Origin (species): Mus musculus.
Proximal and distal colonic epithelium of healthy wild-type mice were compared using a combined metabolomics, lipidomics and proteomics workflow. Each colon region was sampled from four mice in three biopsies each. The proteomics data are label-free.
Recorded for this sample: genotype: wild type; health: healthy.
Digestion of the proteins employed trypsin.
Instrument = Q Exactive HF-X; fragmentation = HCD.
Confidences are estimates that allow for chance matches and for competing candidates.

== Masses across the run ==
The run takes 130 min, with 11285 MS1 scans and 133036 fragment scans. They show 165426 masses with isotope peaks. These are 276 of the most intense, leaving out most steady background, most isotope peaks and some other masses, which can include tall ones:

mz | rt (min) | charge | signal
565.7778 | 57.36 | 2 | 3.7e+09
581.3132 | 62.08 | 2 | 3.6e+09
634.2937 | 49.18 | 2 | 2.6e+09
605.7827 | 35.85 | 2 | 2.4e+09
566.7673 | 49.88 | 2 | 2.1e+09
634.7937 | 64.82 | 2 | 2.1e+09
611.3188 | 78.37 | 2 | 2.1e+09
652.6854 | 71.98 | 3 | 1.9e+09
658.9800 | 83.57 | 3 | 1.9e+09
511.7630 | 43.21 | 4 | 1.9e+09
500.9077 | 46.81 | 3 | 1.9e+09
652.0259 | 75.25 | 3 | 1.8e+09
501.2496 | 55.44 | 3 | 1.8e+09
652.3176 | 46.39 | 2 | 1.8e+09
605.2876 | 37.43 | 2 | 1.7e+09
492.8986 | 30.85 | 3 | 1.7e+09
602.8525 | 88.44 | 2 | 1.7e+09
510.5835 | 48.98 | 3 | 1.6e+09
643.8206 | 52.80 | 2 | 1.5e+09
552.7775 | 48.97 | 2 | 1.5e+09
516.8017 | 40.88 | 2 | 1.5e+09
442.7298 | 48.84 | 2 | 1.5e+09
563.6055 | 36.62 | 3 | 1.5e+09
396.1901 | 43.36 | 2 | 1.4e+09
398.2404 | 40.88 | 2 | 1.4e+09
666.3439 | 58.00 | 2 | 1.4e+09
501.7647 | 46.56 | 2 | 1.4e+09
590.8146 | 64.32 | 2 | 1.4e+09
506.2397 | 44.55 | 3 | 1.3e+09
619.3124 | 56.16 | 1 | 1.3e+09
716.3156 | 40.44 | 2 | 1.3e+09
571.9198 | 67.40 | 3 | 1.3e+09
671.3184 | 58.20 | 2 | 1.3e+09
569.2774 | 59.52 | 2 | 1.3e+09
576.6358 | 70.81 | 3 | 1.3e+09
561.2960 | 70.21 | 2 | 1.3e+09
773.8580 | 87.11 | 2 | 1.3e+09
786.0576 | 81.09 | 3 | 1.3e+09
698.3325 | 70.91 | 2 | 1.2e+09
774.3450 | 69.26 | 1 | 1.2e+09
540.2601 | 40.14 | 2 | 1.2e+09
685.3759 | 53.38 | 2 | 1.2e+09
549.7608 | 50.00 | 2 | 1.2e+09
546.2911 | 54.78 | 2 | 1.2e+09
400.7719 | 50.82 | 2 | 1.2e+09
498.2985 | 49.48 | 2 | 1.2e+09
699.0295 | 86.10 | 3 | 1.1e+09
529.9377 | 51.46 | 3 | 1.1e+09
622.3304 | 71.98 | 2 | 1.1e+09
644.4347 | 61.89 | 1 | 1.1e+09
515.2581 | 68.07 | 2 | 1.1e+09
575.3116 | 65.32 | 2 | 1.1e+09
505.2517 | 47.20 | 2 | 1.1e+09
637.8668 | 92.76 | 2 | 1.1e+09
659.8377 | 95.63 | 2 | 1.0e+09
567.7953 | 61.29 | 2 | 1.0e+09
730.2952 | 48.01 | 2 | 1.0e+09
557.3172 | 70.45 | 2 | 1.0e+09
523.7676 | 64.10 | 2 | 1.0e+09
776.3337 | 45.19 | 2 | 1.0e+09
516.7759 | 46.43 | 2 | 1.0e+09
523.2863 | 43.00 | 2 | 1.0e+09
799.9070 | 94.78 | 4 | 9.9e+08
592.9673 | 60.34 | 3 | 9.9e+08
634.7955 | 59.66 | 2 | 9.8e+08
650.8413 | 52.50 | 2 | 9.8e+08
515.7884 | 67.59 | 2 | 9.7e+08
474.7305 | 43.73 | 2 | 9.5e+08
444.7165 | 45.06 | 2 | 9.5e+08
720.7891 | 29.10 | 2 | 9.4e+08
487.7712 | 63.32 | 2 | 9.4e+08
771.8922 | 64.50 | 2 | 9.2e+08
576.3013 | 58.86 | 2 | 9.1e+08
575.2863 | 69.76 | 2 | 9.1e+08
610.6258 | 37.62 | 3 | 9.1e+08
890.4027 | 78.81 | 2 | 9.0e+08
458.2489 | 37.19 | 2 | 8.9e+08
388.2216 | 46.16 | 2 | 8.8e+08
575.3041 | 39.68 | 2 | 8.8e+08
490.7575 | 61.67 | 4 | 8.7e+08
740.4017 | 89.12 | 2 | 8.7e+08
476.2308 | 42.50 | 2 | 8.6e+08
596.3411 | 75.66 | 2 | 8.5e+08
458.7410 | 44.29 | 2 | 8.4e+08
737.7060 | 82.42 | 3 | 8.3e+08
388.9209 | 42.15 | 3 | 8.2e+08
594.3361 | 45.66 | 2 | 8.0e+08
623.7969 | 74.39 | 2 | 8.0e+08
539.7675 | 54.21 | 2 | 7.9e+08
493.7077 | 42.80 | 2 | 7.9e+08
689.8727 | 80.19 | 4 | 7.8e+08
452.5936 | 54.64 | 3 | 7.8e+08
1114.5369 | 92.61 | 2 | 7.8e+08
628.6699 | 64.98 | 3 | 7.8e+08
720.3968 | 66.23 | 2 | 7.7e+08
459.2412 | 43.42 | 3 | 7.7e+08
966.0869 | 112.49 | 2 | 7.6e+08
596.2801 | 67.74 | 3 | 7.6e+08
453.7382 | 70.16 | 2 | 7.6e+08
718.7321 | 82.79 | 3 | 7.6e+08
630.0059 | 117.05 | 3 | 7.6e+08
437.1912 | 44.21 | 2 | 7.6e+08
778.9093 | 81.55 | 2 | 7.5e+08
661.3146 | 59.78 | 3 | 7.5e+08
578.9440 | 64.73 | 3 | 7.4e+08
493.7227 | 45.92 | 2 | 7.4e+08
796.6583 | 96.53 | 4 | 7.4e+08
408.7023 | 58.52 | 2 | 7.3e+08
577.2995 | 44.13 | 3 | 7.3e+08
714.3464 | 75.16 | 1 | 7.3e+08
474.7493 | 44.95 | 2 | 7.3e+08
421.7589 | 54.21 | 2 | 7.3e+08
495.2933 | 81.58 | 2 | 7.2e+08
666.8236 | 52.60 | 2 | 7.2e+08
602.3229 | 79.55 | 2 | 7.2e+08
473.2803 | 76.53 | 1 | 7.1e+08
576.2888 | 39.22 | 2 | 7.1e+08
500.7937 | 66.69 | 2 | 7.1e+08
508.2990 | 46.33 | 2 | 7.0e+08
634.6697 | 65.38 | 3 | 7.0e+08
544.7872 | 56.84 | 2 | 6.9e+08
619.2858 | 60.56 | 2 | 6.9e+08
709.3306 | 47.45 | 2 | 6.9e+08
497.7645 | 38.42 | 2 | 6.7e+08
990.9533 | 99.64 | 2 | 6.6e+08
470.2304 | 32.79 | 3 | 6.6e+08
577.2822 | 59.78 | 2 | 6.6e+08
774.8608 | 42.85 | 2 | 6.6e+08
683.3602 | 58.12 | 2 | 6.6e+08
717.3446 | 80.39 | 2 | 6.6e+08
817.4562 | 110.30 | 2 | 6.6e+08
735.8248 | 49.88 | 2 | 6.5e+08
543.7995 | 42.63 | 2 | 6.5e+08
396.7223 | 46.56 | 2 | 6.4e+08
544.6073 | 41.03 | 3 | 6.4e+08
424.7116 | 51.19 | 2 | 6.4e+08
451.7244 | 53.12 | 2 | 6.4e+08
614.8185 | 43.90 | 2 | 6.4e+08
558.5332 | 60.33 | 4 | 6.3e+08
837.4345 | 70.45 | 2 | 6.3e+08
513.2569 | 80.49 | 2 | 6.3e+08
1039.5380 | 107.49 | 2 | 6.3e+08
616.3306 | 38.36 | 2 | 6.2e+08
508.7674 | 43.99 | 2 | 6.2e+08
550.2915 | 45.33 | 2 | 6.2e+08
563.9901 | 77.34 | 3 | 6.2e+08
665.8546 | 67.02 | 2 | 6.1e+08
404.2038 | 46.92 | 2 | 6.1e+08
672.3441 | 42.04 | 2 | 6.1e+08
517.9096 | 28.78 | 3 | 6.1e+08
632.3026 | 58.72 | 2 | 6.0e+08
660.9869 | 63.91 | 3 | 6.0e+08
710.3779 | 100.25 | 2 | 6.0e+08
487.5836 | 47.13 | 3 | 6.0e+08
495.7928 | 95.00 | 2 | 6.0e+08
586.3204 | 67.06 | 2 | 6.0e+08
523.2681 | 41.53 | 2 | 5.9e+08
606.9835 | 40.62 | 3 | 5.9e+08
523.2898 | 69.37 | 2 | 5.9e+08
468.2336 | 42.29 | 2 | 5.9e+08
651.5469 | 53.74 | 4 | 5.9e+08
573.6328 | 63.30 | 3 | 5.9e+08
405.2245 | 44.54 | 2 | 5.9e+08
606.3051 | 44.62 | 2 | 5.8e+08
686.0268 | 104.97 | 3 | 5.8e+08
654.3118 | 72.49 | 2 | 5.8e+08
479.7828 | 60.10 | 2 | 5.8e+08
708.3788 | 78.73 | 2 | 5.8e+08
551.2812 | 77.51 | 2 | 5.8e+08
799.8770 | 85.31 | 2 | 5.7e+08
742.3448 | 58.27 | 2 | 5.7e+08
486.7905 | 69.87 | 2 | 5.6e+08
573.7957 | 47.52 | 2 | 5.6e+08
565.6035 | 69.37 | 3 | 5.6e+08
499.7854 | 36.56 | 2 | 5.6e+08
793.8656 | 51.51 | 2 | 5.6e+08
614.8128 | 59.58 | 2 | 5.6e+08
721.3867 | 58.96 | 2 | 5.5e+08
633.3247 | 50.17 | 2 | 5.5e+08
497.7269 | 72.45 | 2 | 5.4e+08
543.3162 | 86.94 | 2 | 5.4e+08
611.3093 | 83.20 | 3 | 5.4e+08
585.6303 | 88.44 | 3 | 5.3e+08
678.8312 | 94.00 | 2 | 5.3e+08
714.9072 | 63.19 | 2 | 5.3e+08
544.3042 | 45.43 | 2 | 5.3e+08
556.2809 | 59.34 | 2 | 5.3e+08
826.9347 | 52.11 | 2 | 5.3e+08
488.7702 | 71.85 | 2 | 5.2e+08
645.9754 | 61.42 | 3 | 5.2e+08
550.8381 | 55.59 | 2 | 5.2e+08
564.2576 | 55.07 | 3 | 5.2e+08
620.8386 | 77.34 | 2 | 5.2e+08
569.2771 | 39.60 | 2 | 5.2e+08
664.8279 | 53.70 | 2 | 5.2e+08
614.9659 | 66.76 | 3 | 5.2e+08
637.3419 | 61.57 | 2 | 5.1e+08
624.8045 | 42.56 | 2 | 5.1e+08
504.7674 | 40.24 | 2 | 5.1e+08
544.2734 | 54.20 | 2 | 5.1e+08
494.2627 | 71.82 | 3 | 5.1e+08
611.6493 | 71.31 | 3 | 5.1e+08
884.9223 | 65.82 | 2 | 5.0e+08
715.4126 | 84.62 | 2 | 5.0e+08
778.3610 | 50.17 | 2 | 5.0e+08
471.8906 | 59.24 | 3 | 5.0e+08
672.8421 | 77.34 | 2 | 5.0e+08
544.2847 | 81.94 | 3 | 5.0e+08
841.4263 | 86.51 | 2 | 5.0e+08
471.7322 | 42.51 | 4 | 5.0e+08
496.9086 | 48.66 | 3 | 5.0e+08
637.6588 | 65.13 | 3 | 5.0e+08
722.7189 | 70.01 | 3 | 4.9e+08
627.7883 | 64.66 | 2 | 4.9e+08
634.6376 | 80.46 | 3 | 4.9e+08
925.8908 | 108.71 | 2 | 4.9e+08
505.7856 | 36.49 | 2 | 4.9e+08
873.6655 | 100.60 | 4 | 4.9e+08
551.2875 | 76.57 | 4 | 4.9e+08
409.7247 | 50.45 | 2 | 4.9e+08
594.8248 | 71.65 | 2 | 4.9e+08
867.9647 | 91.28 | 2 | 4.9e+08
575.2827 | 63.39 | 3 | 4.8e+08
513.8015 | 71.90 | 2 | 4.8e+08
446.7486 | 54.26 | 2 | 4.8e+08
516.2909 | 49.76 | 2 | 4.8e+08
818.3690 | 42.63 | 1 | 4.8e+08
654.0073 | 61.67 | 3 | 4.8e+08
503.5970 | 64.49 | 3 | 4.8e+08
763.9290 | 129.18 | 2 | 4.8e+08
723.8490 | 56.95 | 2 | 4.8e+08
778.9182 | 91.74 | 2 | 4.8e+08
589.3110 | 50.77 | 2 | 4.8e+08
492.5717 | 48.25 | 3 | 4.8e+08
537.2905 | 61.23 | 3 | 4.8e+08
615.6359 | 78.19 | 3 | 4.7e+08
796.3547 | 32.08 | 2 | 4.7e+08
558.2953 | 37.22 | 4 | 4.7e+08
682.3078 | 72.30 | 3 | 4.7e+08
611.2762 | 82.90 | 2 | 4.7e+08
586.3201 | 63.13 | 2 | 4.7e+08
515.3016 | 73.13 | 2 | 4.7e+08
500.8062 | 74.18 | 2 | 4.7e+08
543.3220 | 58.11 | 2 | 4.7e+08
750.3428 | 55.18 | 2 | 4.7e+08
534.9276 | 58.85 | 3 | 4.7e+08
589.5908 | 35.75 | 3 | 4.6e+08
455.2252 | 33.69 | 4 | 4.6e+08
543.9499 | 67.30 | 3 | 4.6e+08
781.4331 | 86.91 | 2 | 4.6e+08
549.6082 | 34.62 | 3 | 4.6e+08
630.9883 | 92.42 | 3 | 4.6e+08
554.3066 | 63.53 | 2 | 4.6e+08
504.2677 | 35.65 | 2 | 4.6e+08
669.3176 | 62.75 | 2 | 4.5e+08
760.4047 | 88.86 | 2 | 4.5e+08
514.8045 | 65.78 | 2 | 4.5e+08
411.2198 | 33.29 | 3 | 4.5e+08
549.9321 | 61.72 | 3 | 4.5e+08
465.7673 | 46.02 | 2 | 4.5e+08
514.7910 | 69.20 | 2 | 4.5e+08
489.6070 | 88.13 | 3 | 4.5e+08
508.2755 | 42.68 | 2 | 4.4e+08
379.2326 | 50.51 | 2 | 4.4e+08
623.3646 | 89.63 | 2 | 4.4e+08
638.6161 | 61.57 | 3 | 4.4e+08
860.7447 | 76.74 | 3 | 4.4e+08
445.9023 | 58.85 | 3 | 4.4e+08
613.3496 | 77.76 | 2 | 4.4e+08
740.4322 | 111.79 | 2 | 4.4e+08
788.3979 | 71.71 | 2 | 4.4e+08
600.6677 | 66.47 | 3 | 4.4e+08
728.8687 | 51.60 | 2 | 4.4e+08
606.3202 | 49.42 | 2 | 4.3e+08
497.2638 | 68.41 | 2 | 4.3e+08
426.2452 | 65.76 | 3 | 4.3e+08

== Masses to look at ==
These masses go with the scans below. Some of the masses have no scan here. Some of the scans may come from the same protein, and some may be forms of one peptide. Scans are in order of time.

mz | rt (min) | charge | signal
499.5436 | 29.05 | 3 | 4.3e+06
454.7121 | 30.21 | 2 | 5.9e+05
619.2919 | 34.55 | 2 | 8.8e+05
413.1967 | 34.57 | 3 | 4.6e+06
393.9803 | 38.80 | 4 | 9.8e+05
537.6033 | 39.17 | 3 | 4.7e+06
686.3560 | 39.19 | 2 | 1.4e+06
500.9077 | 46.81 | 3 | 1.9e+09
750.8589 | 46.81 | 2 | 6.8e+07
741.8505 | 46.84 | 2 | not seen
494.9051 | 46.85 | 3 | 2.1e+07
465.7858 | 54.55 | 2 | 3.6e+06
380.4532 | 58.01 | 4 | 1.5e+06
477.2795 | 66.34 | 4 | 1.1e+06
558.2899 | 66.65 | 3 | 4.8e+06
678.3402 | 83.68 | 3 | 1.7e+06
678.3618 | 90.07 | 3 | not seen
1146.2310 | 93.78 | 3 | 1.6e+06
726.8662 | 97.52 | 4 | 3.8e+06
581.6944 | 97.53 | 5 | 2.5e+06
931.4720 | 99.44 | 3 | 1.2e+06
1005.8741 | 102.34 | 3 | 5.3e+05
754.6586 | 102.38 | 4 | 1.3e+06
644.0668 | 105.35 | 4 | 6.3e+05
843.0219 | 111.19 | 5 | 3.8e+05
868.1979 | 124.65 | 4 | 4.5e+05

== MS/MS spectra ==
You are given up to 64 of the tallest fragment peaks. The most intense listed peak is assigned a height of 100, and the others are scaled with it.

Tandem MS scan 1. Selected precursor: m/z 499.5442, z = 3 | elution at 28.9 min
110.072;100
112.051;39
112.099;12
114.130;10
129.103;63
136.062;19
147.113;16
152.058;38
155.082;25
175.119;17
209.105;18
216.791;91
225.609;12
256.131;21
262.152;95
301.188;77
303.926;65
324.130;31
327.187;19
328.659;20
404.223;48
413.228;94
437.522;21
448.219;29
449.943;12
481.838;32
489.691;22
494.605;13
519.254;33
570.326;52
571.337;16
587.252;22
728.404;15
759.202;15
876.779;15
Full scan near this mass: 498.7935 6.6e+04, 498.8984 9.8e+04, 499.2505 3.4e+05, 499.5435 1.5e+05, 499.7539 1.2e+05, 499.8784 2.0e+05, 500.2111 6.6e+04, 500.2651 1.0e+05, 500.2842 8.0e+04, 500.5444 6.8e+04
Labelled peaks:
175.12: y1
262.15: y2
448.22: y4
519.25: y5
328.66: y6^2
587.25: y10^2
437.52: y11^3
324.13: b3
489.69: b8^2
110.07: immonium H
Candidate sequences: {"DAHWSEDHAADSR": 0.99}

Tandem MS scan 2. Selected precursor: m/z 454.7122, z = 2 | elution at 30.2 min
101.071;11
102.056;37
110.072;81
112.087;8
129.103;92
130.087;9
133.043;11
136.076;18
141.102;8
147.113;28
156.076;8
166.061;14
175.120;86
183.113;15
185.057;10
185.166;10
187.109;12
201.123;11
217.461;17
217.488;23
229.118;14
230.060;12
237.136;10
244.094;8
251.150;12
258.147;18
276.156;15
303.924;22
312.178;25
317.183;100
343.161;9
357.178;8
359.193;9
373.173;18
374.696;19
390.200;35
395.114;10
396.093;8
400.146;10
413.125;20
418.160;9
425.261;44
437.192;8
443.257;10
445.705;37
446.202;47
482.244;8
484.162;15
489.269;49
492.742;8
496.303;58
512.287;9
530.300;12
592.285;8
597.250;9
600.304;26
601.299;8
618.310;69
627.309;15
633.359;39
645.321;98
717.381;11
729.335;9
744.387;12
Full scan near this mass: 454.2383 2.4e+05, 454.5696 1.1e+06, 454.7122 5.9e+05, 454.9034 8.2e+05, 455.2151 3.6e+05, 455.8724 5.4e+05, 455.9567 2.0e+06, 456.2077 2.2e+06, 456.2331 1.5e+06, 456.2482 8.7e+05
Labelled peaks:
175.12: y1
312.18: y2
425.26: y3
496.30: y4
633.36: y5
317.18: y5^2
374.70: y6^2
413.13: b3
484.16: b4
597.25: b5
395.11: b3-H2O
133.04: a1
445.71: precursor-H2O^2
446.20: precursor-NH3^2
110.07: immonium H
112.09: immonium R-NH3
Candidate sequences: {"C[Carbamidomethyl]DHALHR": 0.99}

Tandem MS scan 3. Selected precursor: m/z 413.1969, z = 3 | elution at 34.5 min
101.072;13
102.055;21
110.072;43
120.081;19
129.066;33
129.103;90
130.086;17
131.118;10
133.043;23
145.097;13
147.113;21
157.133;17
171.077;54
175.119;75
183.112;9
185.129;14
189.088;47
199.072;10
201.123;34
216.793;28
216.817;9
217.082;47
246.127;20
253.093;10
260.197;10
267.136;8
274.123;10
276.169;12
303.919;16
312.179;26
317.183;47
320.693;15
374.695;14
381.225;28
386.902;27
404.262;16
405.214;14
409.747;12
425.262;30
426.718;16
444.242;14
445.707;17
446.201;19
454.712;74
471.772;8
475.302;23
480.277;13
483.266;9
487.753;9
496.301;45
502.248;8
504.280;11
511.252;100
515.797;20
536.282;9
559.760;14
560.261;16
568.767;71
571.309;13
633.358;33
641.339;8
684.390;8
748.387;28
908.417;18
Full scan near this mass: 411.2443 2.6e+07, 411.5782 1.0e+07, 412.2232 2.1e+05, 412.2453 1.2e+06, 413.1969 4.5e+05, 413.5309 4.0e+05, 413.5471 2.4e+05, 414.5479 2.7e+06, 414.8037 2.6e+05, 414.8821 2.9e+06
Relative to scan 2, the neutral mass is about 329.16 Da heavier. Recurring here: that scan's y1, y2, y3, y4, y5, y5^2 and y6^2.
Labelled peaks:
175.12: y1
312.18: y2
425.26: y3
496.30: y4
633.36: y5
317.18: y5^2
748.39: y6
374.70: y6^2
908.42: y7
454.71: y7^2
511.25: y8^2
568.77: y9^2
217.08: b2
445.71: y7-H2O^2
446.20: y7-NH3^2
502.25: y8-H2O^2
559.76: y9-H2O^2
199.07: b2-H2O
189.09: a2
157.13: int AL-CO
185.13: int AL
246.13: int LC[Carbamidomethyl]-CO
253.09: int DH
274.12: int LC[Carbamidomethyl]
110.07: immonium H
133.04: immonium C(cam)
560.26: y9-H2O^2 13C
Candidate sequences: {"TDLC[Carbamidomethyl]DHALHR": 0.99}

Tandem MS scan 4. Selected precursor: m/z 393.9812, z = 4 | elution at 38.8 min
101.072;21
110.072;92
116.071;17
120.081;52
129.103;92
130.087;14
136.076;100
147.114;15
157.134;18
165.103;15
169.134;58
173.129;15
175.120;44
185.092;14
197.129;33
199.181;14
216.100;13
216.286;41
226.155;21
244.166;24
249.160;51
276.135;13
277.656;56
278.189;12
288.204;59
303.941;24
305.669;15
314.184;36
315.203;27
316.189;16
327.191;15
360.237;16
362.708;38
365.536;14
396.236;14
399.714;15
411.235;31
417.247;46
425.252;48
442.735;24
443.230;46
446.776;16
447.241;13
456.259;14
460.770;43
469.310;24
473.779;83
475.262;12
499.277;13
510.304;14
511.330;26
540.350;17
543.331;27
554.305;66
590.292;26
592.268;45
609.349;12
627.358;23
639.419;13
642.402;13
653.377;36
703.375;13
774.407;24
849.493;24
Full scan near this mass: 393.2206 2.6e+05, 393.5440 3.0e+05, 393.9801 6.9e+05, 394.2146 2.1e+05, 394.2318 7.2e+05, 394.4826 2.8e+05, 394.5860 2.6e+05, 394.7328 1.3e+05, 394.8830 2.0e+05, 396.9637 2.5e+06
Labelled peaks:
175.12: y1
288.20: y2
417.25: y3
554.31: y4
277.66: y4^2
653.38: y5
327.19: y5^2
849.49: y7
425.25: y7^2
473.78: y8^2
316.19: y8^3
627.36: b5
314.18: b5^2
362.71: b6^2
411.24: b7^2
460.77: b8^2
510.30: b9^2
609.35: b5-H2O
305.67: b5-NH3^2
169.13: int PV-CO
197.13: int PV
101.07: immonium Q
110.07: immonium H
Candidate sequences: {"RKVQDPPVVHELR": 0.99}

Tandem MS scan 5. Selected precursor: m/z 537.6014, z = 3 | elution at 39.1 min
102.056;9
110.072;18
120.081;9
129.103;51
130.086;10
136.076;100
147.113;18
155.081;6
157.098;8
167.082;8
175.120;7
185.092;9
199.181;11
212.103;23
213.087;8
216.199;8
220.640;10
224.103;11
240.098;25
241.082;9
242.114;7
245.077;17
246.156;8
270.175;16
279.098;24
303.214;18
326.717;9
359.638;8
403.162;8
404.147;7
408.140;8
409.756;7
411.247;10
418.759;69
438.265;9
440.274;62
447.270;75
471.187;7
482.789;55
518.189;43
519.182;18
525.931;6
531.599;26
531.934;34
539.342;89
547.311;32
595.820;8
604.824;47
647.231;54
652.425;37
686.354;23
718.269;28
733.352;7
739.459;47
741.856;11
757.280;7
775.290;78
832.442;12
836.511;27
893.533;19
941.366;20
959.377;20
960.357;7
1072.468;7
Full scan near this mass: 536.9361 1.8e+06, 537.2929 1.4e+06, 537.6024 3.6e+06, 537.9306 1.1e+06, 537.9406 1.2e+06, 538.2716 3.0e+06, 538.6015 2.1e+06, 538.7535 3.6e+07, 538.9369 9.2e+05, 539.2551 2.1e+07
Labelled peaks:
147.11: y1
303.21: y2
440.27: y3
220.64: y3^2
539.34: y4
270.18: y4^2
652.43: y5
326.72: y5^2
739.46: y6
836.51: y7
418.76: y7^2
893.53: y8
447.27: y8^2
482.79: y9^2
547.31: y10^2
604.82: y11^2
686.35: y12^2
240.10: b2
403.16: b3
518.19: b4
647.23: b5
718.27: b6
775.29: b7
959.38: b9
1072.47: b10
129.10: y1-H2O
130.09: y1-NH3
409.76: y7-H2O^2
438.27: y8-H2O^2
595.82: y11-H2O^2
733.35: y13-NH3^2
757.28: b7-H2O
941.37: b9-H2O
212.10: a2
531.60: precursor-H2O^3
155.08: int GP
157.10: int PS-CO
167.08: int PS-H2O
185.09: int PS
224.10: int GPS-H2O
242.11: int GPS
245.08: int DE
279.10: int YD
408.14: int YDE
102.06: immonium E
110.07: immonium H
136.08: immonium Y
531.93: precursor-H2O^3 13C
Candidate sequences: {"QE[Dehydrated]YDEAGPSIVHRK": 0.60, "QEYD[Dehydrated]EAGPSIVHRK": 0.25}

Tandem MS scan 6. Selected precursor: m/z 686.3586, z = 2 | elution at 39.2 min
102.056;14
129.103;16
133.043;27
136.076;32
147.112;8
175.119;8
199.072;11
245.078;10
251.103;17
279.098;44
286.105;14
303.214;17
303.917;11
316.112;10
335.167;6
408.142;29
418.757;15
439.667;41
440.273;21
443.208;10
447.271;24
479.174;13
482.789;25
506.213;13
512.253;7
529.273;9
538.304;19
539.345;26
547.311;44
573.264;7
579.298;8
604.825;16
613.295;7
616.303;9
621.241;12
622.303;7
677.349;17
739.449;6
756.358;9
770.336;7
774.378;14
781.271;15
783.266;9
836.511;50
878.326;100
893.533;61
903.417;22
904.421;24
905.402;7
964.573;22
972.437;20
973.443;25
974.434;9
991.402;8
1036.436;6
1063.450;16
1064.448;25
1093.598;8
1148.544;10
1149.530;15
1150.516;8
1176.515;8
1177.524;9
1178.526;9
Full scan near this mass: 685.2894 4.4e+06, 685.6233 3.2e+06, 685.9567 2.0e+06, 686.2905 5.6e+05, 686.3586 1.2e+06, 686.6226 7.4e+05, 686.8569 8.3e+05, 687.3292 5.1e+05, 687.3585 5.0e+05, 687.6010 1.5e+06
Labelled peaks:
147.11: y1
303.21: y2
440.27: y3
539.35: y4
739.45: y6
836.51: y7
418.76: y7^2
893.53: y8
447.27: y8^2
964.57: y9
482.79: y9^2
1093.60: y10
547.31: y10^2
604.83: y11^2
279.10: b2
408.14: b3
479.17: b4
613.30: b11^2
129.10: y1-H2O
538.30: y10-H2O^2
251.10: a2
677.35: precursor-H2O^2
245.08: int DE
316.11: int DEA
102.06: immonium E
136.08: immonium Y
Candidate sequences: {"YDEAGPSIVHRK": 0.99}

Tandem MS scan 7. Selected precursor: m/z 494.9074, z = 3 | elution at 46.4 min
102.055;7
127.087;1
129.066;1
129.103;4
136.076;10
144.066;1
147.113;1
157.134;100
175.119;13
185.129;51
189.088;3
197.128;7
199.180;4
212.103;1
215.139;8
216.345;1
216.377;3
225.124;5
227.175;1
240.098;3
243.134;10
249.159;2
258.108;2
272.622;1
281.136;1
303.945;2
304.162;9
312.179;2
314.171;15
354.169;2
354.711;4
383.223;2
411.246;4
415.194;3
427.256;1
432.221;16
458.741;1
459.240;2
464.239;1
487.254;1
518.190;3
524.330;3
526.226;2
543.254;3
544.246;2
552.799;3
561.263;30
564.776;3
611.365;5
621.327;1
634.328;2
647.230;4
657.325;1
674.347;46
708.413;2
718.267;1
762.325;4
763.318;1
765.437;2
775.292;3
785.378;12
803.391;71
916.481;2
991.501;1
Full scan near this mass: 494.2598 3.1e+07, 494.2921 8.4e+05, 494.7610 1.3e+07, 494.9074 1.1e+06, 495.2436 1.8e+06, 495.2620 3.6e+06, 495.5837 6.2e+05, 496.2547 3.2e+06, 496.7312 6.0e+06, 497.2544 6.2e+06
Labelled peaks:
175.12: y1
312.18: y2
411.25: y3
524.33: y4
611.37: y5
708.41: y6
354.71: y6^2
765.44: y7
383.22: y7^2
258.11: b2
518.19: b4
647.23: b5
718.27: b6
775.29: b7
240.10: b2-H2O
102.06: immonium E
136.08: immonium Y
Candidate sequences: {"QEYD[Dehydrated]EAGPSIVHR": 0.20, "QEYDE[Dehydrated]AGPSIVHR": 0.15}

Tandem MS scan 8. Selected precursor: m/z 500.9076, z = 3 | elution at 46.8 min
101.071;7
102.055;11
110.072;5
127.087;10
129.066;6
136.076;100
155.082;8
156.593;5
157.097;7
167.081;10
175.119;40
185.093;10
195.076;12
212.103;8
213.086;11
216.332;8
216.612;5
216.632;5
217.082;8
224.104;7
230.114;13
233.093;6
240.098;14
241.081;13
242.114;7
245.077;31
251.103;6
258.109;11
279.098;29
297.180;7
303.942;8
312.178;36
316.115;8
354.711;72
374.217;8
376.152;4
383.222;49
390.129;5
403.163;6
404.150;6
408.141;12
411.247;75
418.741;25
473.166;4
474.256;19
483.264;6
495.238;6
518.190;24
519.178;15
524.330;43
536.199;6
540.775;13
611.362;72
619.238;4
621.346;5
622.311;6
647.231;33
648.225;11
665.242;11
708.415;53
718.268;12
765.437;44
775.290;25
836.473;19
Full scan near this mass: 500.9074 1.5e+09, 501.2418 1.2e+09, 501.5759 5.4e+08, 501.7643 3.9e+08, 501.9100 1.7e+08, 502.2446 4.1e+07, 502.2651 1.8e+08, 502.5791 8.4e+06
Labelled peaks:
175.12: y1
312.18: y2
156.59: y2^2
411.25: y3
524.33: y4
611.36: y5
708.42: y6
354.71: y6^2
765.44: y7
383.22: y7^2
836.47: y8
418.74: y8^2
483.26: y9^2
540.78: y10^2
622.31: y11^2
258.11: b2
536.20: b4
665.24: b5
297.18: y5-H2O^2
374.22: y7-H2O^2
474.26: y9-H2O^2
240.10: b2-H2O
241.08: b2-NH3
403.16: b3-H2O
404.15: b3-NH3
518.19: b4-H2O
519.18: b4-NH3
647.23: b5-H2O
718.27: b6-H2O
775.29: b7-H2O
101.07: a1
230.11: a2
127.09: int GP-CO
129.07: int AG
155.08: int GP
157.10: int PS-CO
167.08: int PS-H2O
185.09: int PS
217.08: int DE-CO
224.10: int GPS-H2O
242.11: int GPS
245.08: int DE
251.10: int YD-CO
279.10: int YD
316.12: int DEA
390.13: int EYD-H2O
408.14: int EYD
102.06: immonium E
110.07: immonium H
136.08: immonium Y
Candidate sequences: {"QEYDEAGPSIVHR": 0.99}

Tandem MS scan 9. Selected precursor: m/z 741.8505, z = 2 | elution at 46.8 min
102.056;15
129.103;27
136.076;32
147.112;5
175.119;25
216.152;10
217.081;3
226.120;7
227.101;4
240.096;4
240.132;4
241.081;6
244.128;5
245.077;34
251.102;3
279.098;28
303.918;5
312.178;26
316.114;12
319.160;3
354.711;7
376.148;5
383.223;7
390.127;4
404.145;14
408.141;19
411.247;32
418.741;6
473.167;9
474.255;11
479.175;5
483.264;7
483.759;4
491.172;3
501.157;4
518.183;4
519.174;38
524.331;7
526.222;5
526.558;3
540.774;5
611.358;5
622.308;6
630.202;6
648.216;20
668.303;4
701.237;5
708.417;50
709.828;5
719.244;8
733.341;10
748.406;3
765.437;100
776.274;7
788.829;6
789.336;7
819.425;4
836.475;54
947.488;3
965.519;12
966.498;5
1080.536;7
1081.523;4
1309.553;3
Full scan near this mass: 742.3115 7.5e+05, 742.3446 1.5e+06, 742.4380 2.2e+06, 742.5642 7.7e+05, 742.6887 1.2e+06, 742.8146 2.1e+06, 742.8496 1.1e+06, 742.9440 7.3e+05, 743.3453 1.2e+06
Against scan 8, the neutral mass is about 18.01 Da lighter. Shared peaks include that scan's y6^2, y7, y7^2, y8, y8^2, y9^2, y10^2 and y11^2. Shifted by that mass: that scan's b2 to 240.10.
Labelled peaks:
175.12: y1
312.18: y2
411.25: y3
524.33: y4
611.36: y5
708.42: y6
354.71: y6^2
765.44: y7
383.22: y7^2
836.48: y8
418.74: y8^2
965.52: y9
483.26: y9^2
1080.54: y10
540.77: y10^2
622.31: y11^2
240.10: b2
748.41: y7-NH3
474.26: y9-H2O^2
501.16: b4-NH3
630.20: b5-NH3
701.24: b6-NH3
733.34: precursor-NH3^2
217.08: int DE-CO
226.12: int AGP
245.08: int DE
251.10: int YD-CO
279.10: int YD
316.11: int DEA
390.13: int E[Dehydrated]YD
408.14: int YDE
479.18: int YDEA
519.17: int E[Dehydrated]YDE
102.06: immonium E
136.08: immonium Y
Candidate sequences: {"QE[Dehydrated]YDEAGPSIVHR": 0.85}

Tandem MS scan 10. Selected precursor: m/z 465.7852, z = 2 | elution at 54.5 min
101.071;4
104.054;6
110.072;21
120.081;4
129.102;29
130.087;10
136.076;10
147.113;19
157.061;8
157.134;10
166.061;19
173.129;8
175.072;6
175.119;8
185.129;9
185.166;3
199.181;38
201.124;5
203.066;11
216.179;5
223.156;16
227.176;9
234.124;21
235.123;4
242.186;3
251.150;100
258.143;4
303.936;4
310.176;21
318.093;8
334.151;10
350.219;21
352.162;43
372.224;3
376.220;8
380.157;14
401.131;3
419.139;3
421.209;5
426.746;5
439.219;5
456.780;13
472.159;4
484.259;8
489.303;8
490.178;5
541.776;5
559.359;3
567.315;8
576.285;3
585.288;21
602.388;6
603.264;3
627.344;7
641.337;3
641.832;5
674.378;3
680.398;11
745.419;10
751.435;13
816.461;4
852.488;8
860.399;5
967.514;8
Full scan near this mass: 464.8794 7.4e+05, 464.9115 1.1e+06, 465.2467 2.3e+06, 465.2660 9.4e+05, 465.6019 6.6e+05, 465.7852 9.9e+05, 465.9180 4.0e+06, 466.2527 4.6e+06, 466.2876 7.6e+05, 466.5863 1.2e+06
Labelled peaks:
147.11: y1
376.22: y3
489.30: y4
602.39: y5
129.10: y1-H2O
130.09: y1-NH3
258.14: y2-NH3
101.07: a1
456.78: precursor-H2O^2
Candidate sequences: {"QSLLLTQK": 0.90}
Likely also present: ILSDDTALKEYK, 3+, precursor 465.92. Ions: b2 227.18, y2 310.18, y3 439.22, y4 567.32, y5 680.40, y6 751.44, y7 852.49, y8 967.51

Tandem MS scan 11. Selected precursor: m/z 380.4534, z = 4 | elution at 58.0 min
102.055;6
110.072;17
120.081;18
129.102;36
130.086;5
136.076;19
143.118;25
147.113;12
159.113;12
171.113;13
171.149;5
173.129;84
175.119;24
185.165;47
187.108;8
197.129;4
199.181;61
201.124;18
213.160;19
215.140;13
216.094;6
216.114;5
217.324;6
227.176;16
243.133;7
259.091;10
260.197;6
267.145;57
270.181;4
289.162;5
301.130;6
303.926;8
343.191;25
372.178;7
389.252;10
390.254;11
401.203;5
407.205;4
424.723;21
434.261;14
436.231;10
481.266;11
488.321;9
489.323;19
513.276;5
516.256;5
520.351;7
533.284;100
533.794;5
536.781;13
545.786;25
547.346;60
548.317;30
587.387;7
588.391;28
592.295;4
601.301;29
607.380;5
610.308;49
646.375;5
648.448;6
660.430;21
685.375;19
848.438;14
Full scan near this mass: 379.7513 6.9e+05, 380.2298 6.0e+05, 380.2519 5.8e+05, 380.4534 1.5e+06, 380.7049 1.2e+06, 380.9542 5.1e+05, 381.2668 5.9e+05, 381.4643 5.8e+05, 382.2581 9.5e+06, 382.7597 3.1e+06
Labelled peaks:
175.12: y1
548.32: y5
685.38: y6
343.19: y6^2
848.44: y7
424.72: y7^2
481.27: y8^2
545.79: y9^2
610.31: y10^2
407.21: y10^3
187.11: b2
536.78: y9-H2O^2
601.30: y10-H2O^2
159.11: a2
372.18: int LEE
102.06: immonium E
110.07: immonium H
136.08: immonium Y
Candidate sequences: {"VSLEEIYHGSTKR": 0.99}

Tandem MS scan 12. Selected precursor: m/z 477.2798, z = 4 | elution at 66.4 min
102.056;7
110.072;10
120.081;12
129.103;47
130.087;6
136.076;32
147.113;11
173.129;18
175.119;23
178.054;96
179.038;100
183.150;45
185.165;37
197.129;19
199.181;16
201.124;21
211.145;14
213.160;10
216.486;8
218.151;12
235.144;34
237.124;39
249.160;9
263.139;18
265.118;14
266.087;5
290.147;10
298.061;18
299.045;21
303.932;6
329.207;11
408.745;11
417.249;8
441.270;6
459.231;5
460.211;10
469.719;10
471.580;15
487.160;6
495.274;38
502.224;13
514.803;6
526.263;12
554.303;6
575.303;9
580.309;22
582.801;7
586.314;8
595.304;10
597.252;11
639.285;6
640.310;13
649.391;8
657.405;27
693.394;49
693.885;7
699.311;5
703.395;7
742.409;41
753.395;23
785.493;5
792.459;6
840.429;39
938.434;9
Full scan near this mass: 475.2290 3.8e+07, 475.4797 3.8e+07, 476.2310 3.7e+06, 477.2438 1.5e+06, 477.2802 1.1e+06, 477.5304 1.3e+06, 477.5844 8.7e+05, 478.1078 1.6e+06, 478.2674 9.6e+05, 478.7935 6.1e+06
Labelled peaks:
175.12: y1
657.41: y6
329.21: y6^2
693.89: y12^2
742.41: y13^2
495.27: y13^3
213.16: b2
185.17: a2
487.16: int PC[Carbamidomethyl]ND
699.31: int PC[Carbamidomethyl]NDVI
Candidate sequences: {"VIPLPC[Carbamidomethyl]NDVIKPGTVKR": 0.90}

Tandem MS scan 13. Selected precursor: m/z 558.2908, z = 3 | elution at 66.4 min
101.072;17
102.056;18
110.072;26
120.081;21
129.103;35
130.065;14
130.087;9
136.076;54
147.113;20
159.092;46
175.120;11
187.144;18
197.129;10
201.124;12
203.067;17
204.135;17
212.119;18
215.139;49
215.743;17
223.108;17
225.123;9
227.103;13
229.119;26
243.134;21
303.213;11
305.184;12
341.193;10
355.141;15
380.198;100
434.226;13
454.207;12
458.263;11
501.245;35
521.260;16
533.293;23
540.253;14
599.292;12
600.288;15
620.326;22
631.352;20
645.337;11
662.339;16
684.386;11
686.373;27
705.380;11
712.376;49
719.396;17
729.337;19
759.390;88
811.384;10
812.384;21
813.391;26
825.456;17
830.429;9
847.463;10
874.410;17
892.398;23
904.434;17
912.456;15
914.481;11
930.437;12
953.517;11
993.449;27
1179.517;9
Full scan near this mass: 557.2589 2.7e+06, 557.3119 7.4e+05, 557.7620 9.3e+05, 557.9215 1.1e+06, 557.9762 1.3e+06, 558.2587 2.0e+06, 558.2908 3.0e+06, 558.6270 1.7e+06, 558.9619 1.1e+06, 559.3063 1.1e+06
Labelled peaks:
147.11: y1
305.18: y3
434.23: y4
533.29: y5
662.34: y6
759.39: y7
380.20: y7^2
874.41: y8
458.26: b4
686.37: b6
914.48: b8
620.33: b11^2
129.10: y1-H2O
130.09: y1-NH3
102.06: immonium E
Candidate sequences: {"TKDLVELDPEVEGTK": 0.90}

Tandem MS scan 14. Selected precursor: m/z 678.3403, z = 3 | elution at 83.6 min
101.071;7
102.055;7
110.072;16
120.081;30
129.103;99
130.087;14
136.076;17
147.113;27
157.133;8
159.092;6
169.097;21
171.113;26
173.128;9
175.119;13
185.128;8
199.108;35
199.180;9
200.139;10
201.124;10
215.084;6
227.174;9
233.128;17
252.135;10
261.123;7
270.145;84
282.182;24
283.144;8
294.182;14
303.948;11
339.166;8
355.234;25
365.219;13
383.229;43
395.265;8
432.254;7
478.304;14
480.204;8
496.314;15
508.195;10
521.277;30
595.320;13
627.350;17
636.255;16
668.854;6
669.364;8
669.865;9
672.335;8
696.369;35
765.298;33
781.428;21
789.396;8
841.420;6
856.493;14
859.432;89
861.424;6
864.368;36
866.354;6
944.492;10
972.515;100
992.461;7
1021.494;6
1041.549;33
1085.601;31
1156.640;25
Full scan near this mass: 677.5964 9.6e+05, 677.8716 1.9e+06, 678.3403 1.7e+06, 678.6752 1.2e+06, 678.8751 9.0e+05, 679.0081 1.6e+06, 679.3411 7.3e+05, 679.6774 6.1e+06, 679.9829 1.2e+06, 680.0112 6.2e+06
Labelled peaks:
147.11: y1
294.18: y2
365.22: y3
478.30: y4
781.43: y7
944.49: y8
1041.55: y9
521.28: y9^2
508.20: b4
636.26: b5
765.30: b6
864.37: b7
992.46: b8
129.10: y1-H2O
130.09: y1-NH3
215.08: a2
480.20: a4
672.34: precursor-H2O^3
101.07: immonium Q
102.06: immonium E
110.07: immonium H
120.08: immonium F
136.08: immonium Y
Candidate sequences: {"C[Pyro-carbamidomethyl]VQHQEVKPYTMALAFK": 0.70}

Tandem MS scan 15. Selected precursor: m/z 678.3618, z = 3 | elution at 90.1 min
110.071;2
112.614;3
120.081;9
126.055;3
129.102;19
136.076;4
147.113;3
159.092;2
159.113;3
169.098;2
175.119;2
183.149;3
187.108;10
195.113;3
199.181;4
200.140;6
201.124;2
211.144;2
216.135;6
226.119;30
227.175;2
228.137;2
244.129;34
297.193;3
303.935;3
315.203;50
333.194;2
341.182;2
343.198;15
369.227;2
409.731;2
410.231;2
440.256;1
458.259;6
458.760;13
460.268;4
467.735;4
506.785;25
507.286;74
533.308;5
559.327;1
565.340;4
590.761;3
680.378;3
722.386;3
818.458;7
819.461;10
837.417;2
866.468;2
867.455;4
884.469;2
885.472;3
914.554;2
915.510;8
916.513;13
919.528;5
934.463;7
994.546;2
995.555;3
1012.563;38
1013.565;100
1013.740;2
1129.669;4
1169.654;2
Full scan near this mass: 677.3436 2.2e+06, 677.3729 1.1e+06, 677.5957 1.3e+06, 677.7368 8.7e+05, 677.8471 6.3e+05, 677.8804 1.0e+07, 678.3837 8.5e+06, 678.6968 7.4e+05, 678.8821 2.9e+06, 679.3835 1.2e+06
Labelled peaks:
175.12: y1
559.33: y5
722.39: y6
837.42: y7
934.46: y8
467.74: y8^2
227.18: b2
199.18: a2
120.08: immonium F
136.08: immonium Y
Candidate sequences: {"LINKPGLDTFPDYGDVLR": 0.90}
Likely also present: VSGVPPPQIFWK, 2+, precursor 677.88. Ions: y1 147.11, b2 187.11, b3 244.13, y2 333.19, b4 343.20, y6 818.46, y7 915.51, y8 1012.56

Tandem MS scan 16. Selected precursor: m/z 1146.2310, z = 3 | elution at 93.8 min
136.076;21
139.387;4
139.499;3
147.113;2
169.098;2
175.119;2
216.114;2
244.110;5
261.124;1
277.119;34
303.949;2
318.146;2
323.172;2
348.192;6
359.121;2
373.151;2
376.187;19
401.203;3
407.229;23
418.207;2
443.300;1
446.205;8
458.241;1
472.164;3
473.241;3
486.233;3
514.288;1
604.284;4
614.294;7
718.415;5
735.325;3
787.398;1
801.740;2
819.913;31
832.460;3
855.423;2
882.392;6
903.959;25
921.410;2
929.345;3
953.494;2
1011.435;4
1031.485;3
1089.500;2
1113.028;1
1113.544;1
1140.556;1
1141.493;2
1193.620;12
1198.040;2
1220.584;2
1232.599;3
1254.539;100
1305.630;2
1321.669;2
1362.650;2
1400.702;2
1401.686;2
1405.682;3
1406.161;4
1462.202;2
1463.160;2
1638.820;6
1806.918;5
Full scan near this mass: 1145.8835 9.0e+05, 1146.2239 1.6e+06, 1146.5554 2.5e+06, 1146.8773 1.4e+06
Labelled peaks:
147.11: y1
1031.49: y17^2
1113.03: y18^2
1462.20: y25^2
401.20: b4
514.29: b5
1140.56: precursor-NH3^3
136.08: immonium Y
Candidate sequences: {"ITADLLSNGIDVYPQKEFDEDAEDRLVNEK": 0.60}

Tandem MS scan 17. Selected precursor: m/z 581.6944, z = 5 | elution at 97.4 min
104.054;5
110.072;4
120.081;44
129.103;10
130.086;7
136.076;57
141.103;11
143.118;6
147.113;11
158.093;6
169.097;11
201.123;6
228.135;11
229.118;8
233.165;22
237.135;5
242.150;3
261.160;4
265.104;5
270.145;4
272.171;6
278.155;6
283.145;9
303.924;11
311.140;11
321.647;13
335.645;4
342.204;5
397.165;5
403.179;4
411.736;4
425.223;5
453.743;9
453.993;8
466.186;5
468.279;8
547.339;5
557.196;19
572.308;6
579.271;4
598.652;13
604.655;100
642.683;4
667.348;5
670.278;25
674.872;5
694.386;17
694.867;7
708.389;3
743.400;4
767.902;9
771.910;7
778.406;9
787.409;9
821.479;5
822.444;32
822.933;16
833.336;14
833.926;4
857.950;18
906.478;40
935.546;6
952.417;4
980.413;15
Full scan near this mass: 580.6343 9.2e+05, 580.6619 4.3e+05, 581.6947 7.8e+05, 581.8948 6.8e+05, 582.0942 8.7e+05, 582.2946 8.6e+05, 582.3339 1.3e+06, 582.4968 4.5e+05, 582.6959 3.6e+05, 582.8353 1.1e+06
Labelled peaks:
147.11: y1
278.16: y2
425.22: y3
667.35: y5
674.87: y11^2
743.40: y12^2
771.91: y13^2
822.44: y14^2
857.95: y15^2
572.31: y15^3
906.48: y16^2
604.66: y16^3
237.14: b2
397.17: b3
557.20: b4
670.28: b5
335.65: b5^2
833.34: b6
980.41: b7
129.10: y1-H2O
130.09: y1-NH3
952.42: a7
141.10: int PA-CO
169.10: int PA
201.12: int SL
229.12: int LD
233.17: int FI-CO
261.16: int FI
270.15: int PAT
283.15: int YF-CO
311.14: int YF
342.20: int LDI
104.05: immonium M
110.07: immonium H
120.08: immonium F
136.08: immonium Y
Candidate sequences: {"VHC[Carbamidomethyl]C[Carbamidomethyl]LYFIPATGHSLRPLDIEFMK": 0.99}

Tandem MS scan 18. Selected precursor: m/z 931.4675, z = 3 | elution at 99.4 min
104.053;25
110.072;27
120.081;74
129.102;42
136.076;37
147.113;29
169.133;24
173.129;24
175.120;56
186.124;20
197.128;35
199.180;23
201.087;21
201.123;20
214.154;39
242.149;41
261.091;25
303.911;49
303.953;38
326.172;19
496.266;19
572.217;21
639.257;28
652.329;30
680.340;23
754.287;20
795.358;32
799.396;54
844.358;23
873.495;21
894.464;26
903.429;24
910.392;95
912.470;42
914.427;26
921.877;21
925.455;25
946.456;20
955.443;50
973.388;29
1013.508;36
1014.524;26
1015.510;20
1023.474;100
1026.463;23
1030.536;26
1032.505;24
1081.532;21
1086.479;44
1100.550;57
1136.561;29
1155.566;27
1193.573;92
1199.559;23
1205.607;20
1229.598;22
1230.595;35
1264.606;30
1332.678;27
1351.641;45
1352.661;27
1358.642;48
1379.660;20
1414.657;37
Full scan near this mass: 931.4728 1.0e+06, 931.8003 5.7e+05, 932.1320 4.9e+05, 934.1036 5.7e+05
Labelled peaks:
175.12: y1
680.34: y5
795.36: y6
910.39: y7
1023.47: y8
1136.56: y9
1193.57: y10
1264.61: y11
1351.64: y12
1332.68: y24^2
242.15: b2
912.47: b8
652.33: b6-NH3
894.46: b8-H2O
496.27: b9-H2O^2
214.15: a2
925.46: precursor-H2O^3
169.13: int PV-CO
197.13: int PV
201.09: int AE
326.17: int PVE
120.08: immonium F
136.08: immonium Y
Candidate sequences: {"QLAELNKN[Deamidated]PVEGFSAGLIDDNDLYR": 0.50, "QLAELNKNPVEGFSAGLIDDNDLYR via the M+1 peak": 0.25, "QLAELN[Deamidated]KNPVEGFSAGLIDDNDLYR": 0.20}

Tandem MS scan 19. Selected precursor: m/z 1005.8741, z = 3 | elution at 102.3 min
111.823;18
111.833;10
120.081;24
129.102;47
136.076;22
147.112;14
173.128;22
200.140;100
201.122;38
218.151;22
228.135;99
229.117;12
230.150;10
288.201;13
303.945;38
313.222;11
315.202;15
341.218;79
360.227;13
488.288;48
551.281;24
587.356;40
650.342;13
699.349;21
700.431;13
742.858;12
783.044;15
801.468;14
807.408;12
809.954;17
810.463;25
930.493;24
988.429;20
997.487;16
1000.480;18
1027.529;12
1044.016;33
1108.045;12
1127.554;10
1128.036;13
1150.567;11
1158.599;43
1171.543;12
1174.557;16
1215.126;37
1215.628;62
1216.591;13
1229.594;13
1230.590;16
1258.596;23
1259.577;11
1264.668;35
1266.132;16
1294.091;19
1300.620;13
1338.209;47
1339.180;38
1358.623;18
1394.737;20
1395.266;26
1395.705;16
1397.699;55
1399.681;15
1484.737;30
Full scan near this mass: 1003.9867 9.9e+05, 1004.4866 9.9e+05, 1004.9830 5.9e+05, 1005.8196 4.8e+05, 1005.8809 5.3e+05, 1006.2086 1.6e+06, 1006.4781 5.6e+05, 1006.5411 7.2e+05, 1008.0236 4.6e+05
Labelled peaks:
147.11: y1
218.15: y2
551.28: y5
650.34: y6
1027.53: y9
1229.59: y11
1300.62: y12
1397.70: y13
699.35: y13^2
1484.74: y14
742.86: y14^2
1044.02: y19^2
1158.60: y21^2
1215.13: y22^2
1264.67: y23^2
1338.21: y24^2
1394.74: y25^2
228.14: b2
341.22: b3
488.29: b4
587.36: b5
700.43: b6
809.95: b14^2
129.10: y1-H2O
201.12: y2-NH3
200.14: a2
313.22: a3
230.15: int TK
360.23: int LFV
120.08: immonium F
136.08: immonium Y
810.46: b14^2 13C
1215.63: y22^2 13C
1230.59: y11 13C
Candidate sequences: {"NILFVITKPDVYKSPASDTYIVFGEAK": 0.99}

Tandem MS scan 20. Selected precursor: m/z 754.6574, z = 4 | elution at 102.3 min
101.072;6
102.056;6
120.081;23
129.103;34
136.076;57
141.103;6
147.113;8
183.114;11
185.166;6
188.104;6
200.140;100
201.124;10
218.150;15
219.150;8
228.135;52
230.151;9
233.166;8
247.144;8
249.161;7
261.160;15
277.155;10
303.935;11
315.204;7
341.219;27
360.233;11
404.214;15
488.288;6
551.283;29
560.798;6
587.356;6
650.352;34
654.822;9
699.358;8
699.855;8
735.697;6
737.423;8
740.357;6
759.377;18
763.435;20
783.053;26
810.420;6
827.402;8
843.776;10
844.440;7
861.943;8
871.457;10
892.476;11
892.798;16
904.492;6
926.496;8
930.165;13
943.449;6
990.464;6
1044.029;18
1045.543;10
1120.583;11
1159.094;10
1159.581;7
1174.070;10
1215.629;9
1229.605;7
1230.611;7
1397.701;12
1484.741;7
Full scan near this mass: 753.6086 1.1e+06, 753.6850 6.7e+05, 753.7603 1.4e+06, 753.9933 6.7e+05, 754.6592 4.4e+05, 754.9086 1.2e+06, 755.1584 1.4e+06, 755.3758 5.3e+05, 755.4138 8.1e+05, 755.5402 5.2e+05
The same neutral mass as scan 19, at another charge and at about the same time. Shared peaks include that scan's y2, y5, y6, y11, y13, y13^2, y14 and y19^2.
Labelled peaks:
147.11: y1
218.15: y2
404.21: y4
551.28: y5
650.35: y6
763.44: y7
926.50: y8
1229.61: y11
1397.70: y13
699.36: y13^2
1484.74: y14
1044.03: y19^2
810.42: y22^3
892.48: y24^3
930.17: y25^3
228.14: b2
341.22: b3
488.29: b4
587.36: b5
129.10: y1-H2O
201.12: y2-NH3
200.14: a2
219.15: int FV-CO
230.15: int TK
233.17: int LF-CO
247.14: int FV
249.16: int YI-CO
261.16: int LF
277.16: int YI
102.06: immonium E
120.08: immonium F
136.08: immonium Y
699.86: y13^2 13C
1230.61: y11 13C
Candidate sequences: {"NILFVITKPDVYKSPASDTYIVFGEAK": 0.99}

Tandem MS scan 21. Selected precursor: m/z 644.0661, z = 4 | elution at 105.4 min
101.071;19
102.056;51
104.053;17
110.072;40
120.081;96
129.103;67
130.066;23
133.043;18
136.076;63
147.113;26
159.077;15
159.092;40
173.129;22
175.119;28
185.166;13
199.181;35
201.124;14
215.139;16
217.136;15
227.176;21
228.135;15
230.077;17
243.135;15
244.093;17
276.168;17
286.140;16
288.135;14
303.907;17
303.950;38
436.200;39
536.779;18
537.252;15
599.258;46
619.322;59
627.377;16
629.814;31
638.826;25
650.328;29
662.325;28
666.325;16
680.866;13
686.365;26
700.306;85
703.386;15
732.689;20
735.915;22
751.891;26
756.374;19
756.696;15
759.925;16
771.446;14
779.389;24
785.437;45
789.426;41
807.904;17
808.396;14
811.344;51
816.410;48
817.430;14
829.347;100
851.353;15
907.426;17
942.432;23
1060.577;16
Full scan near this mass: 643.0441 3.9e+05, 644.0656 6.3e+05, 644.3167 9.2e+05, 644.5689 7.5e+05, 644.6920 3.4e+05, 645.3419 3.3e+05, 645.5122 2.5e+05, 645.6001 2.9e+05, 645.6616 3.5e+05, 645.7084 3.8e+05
Labelled peaks:
175.12: y1
276.17: y2
436.20: y3
599.26: y4
700.31: y5
829.35: y6
942.43: y7
619.32: b5
751.89: b12^2
816.41: b13^2
811.34: y6-H2O
536.78: b9-NH3^2
629.81: b10-NH3^2
686.37: b11-NH3^2
807.90: b13-NH3^2
215.14: int EL-CO
228.14: int LN
230.08: int DN
243.14: int EL
244.09: int NE
102.06: immonium E
120.08: immonium F
133.04: immonium C(cam)
136.08: immonium Y
159.09: immonium W
Candidate sequences: {"RDTFVKLDNWLNELETYC[Carbamidomethyl]TR": 0.90}

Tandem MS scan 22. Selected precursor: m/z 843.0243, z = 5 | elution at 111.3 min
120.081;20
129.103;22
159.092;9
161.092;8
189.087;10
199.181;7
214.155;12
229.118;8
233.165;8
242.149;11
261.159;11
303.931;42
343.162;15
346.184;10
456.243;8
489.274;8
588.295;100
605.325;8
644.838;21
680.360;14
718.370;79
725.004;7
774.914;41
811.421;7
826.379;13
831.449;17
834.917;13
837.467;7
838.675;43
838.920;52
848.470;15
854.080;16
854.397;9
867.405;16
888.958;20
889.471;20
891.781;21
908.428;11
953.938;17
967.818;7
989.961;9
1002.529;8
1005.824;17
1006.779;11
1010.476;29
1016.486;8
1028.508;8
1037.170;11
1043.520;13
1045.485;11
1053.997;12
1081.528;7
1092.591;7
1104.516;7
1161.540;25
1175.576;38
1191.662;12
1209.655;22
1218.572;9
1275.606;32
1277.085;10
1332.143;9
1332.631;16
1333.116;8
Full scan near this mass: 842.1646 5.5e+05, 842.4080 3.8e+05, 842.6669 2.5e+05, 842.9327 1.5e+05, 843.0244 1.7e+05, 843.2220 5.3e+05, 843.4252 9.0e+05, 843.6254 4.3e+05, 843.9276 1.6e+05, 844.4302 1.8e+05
Labelled peaks:
346.18: y3
908.43: y8
1175.58: y11
588.30: y11^2
644.84: y12^2
718.37: y13^2
774.91: y14^2
831.45: y15^2
888.96: y16^2
1002.53: y19^2
189.09: b2
867.41: b7
953.94: b17^2
1010.48: b18^2
1054.00: b19^2
1104.52: b20^2
1161.54: b22^2
1275.61: b24^2
1332.14: b25^2
1045.49: b19-NH3^2
161.09: a2
229.12: int LD
233.17: int IF-CO
261.16: int IF
343.16: int GGLD
489.27: int DLIF
120.08: immonium F
159.09: immonium W
Candidate sequences: {"TSWNIHQPGEGDVREEALSTGGLDLIFLPGLGFDKDGNR": 0.90}

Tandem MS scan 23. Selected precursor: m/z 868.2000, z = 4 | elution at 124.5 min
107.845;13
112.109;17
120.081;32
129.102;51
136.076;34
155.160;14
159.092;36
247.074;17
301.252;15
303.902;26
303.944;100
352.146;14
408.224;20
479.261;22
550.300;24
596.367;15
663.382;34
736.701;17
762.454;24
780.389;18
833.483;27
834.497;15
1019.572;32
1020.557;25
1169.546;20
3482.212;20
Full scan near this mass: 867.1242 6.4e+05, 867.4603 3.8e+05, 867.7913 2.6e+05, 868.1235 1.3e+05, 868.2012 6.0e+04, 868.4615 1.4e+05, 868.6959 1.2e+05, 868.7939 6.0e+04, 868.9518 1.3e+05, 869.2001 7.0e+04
Labelled peaks:
408.22: y3
479.26: y4
550.30: y5
663.38: y6
762.45: y7
833.48: y8
1019.57: y9
1169.55: b21^2
129.10: y1-H2O
120.08: immonium F
159.09: immonium W
Candidate sequences: {"TKDLVELDPEVEGTKHNATEMIWAVLAAFNK": 0.90}

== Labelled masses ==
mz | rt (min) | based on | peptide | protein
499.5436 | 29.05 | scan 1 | DAHWSEDHAADSR | Nudt9
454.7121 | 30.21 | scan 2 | C[Carbamidomethyl]DHALHR | Cnpy2
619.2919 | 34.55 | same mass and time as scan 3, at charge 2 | TDLC[Carbamidomethyl]DHALHR | Cnpy2
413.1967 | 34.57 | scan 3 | TDLC[Carbamidomethyl]DHALHR | Cnpy2
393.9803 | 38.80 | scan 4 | RKVQDPPVVHELR | Dnajb5
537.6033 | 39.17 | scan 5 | QE[Dehydrated]YDEAGPSIVHRK (site uncertain) | Acta2 (or a close relative)
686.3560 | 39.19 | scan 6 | YDEAGPSIVHRK | Acta2 (or a close relative)
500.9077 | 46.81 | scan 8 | QEYDEAGPSIVHR | Acta2 (or a close relative)
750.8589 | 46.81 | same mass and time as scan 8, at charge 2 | QEYDEAGPSIVHR | Acta2 (or a close relative)
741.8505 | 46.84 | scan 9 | QE[Dehydrated]YDEAGPSIVHR | Acta2 (or a close relative)
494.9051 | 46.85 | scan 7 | QEYD[Dehydrated]EAGPSIVHR (only a guess) | Acta2 (or a close relative), if the peptide is right
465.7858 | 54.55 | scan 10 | QSLLLTQK | Mthfs
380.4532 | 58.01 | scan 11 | VSLEEIYHGSTKR | Dnajb5
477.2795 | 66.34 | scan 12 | VIPLPC[Carbamidomethyl]NDVIKPGTVKR | Dnajb5
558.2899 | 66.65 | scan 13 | TKDLVELDPEVEGTK | Golph3l
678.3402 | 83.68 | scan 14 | C[Pyro-carbamidomethyl]VQHQEVKPYTMALAFK (uncertain) | Mthfs, if the peptide is right
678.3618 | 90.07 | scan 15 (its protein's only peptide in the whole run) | LINKPGLDTFPDYGDVLR | Daxx (rests on one peptide)
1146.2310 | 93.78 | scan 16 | ITADLLSNGIDVYPQKEFDEDAEDRLVNEK (uncertain) | Septin9, if the peptide is right
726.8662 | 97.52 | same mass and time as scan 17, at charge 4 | VHC[Carbamidomethyl]C[Carbamidomethyl]LYFIPATGHSLRPLDIEFMK | Septin9
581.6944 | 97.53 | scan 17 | VHC[Carbamidomethyl]C[Carbamidomethyl]LYFIPATGHSLRPLDIEFMK | Septin9
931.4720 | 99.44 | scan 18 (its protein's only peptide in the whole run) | QLAELNKN[Deamidated]PVEGFSAGLIDDNDLYR (modification uncertain) | Ube2g1 (rests on one peptide)
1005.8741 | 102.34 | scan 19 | NILFVITKPDVYKSPASDTYIVFGEAK | Naca
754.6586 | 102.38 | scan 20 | NILFVITKPDVYKSPASDTYIVFGEAK | Naca
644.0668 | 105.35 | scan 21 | RDTFVKLDNWLNELETYC[Carbamidomethyl]TR | Rab18
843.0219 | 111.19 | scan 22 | TSWNIHQPGEGDVREEALSTGGLDLIFLPGLGFDKDGNR | Mthfs
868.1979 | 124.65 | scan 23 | TKDLVELDPEVEGTKHNATEMIWAVLAAFNK | Golph3l

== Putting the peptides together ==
- Scans 2 and 3: 2 peptides of Protein canopy homolog 2 (Cnpy2, Q9QXT0). These scans cover residues 168-177 of its 182 residues.
- Scans 4, 11 and 12: 3 peptides of DnaJ homolog subfamily B member 5 (Dnajb5, O89114). These scans cover residues 164-189 and 287-303 of its 348 residues.
- Scans 5, 6, 8 and 9: 3 peptides of Actin, aortic smooth muscle (Acta2, P62737). These scans cover residues 362-375 of its 377 residues. Each could also come from a close relative. Scan 7 may belong here too.
- Scans 10 and 22: 2 peptides of 5-formyltetrahydrofolate cyclo-ligase (Mthfs, Q9D110). These scans cover residues 32-39 and 107-145 of its 203 residues. Scan 14 may belong here too.
- Scans 13 and 23: 2 peptides of Golgi phosphoprotein 3-like (Golph3l, Q8R088). These scans cover residues 254-284 of its 285 residues.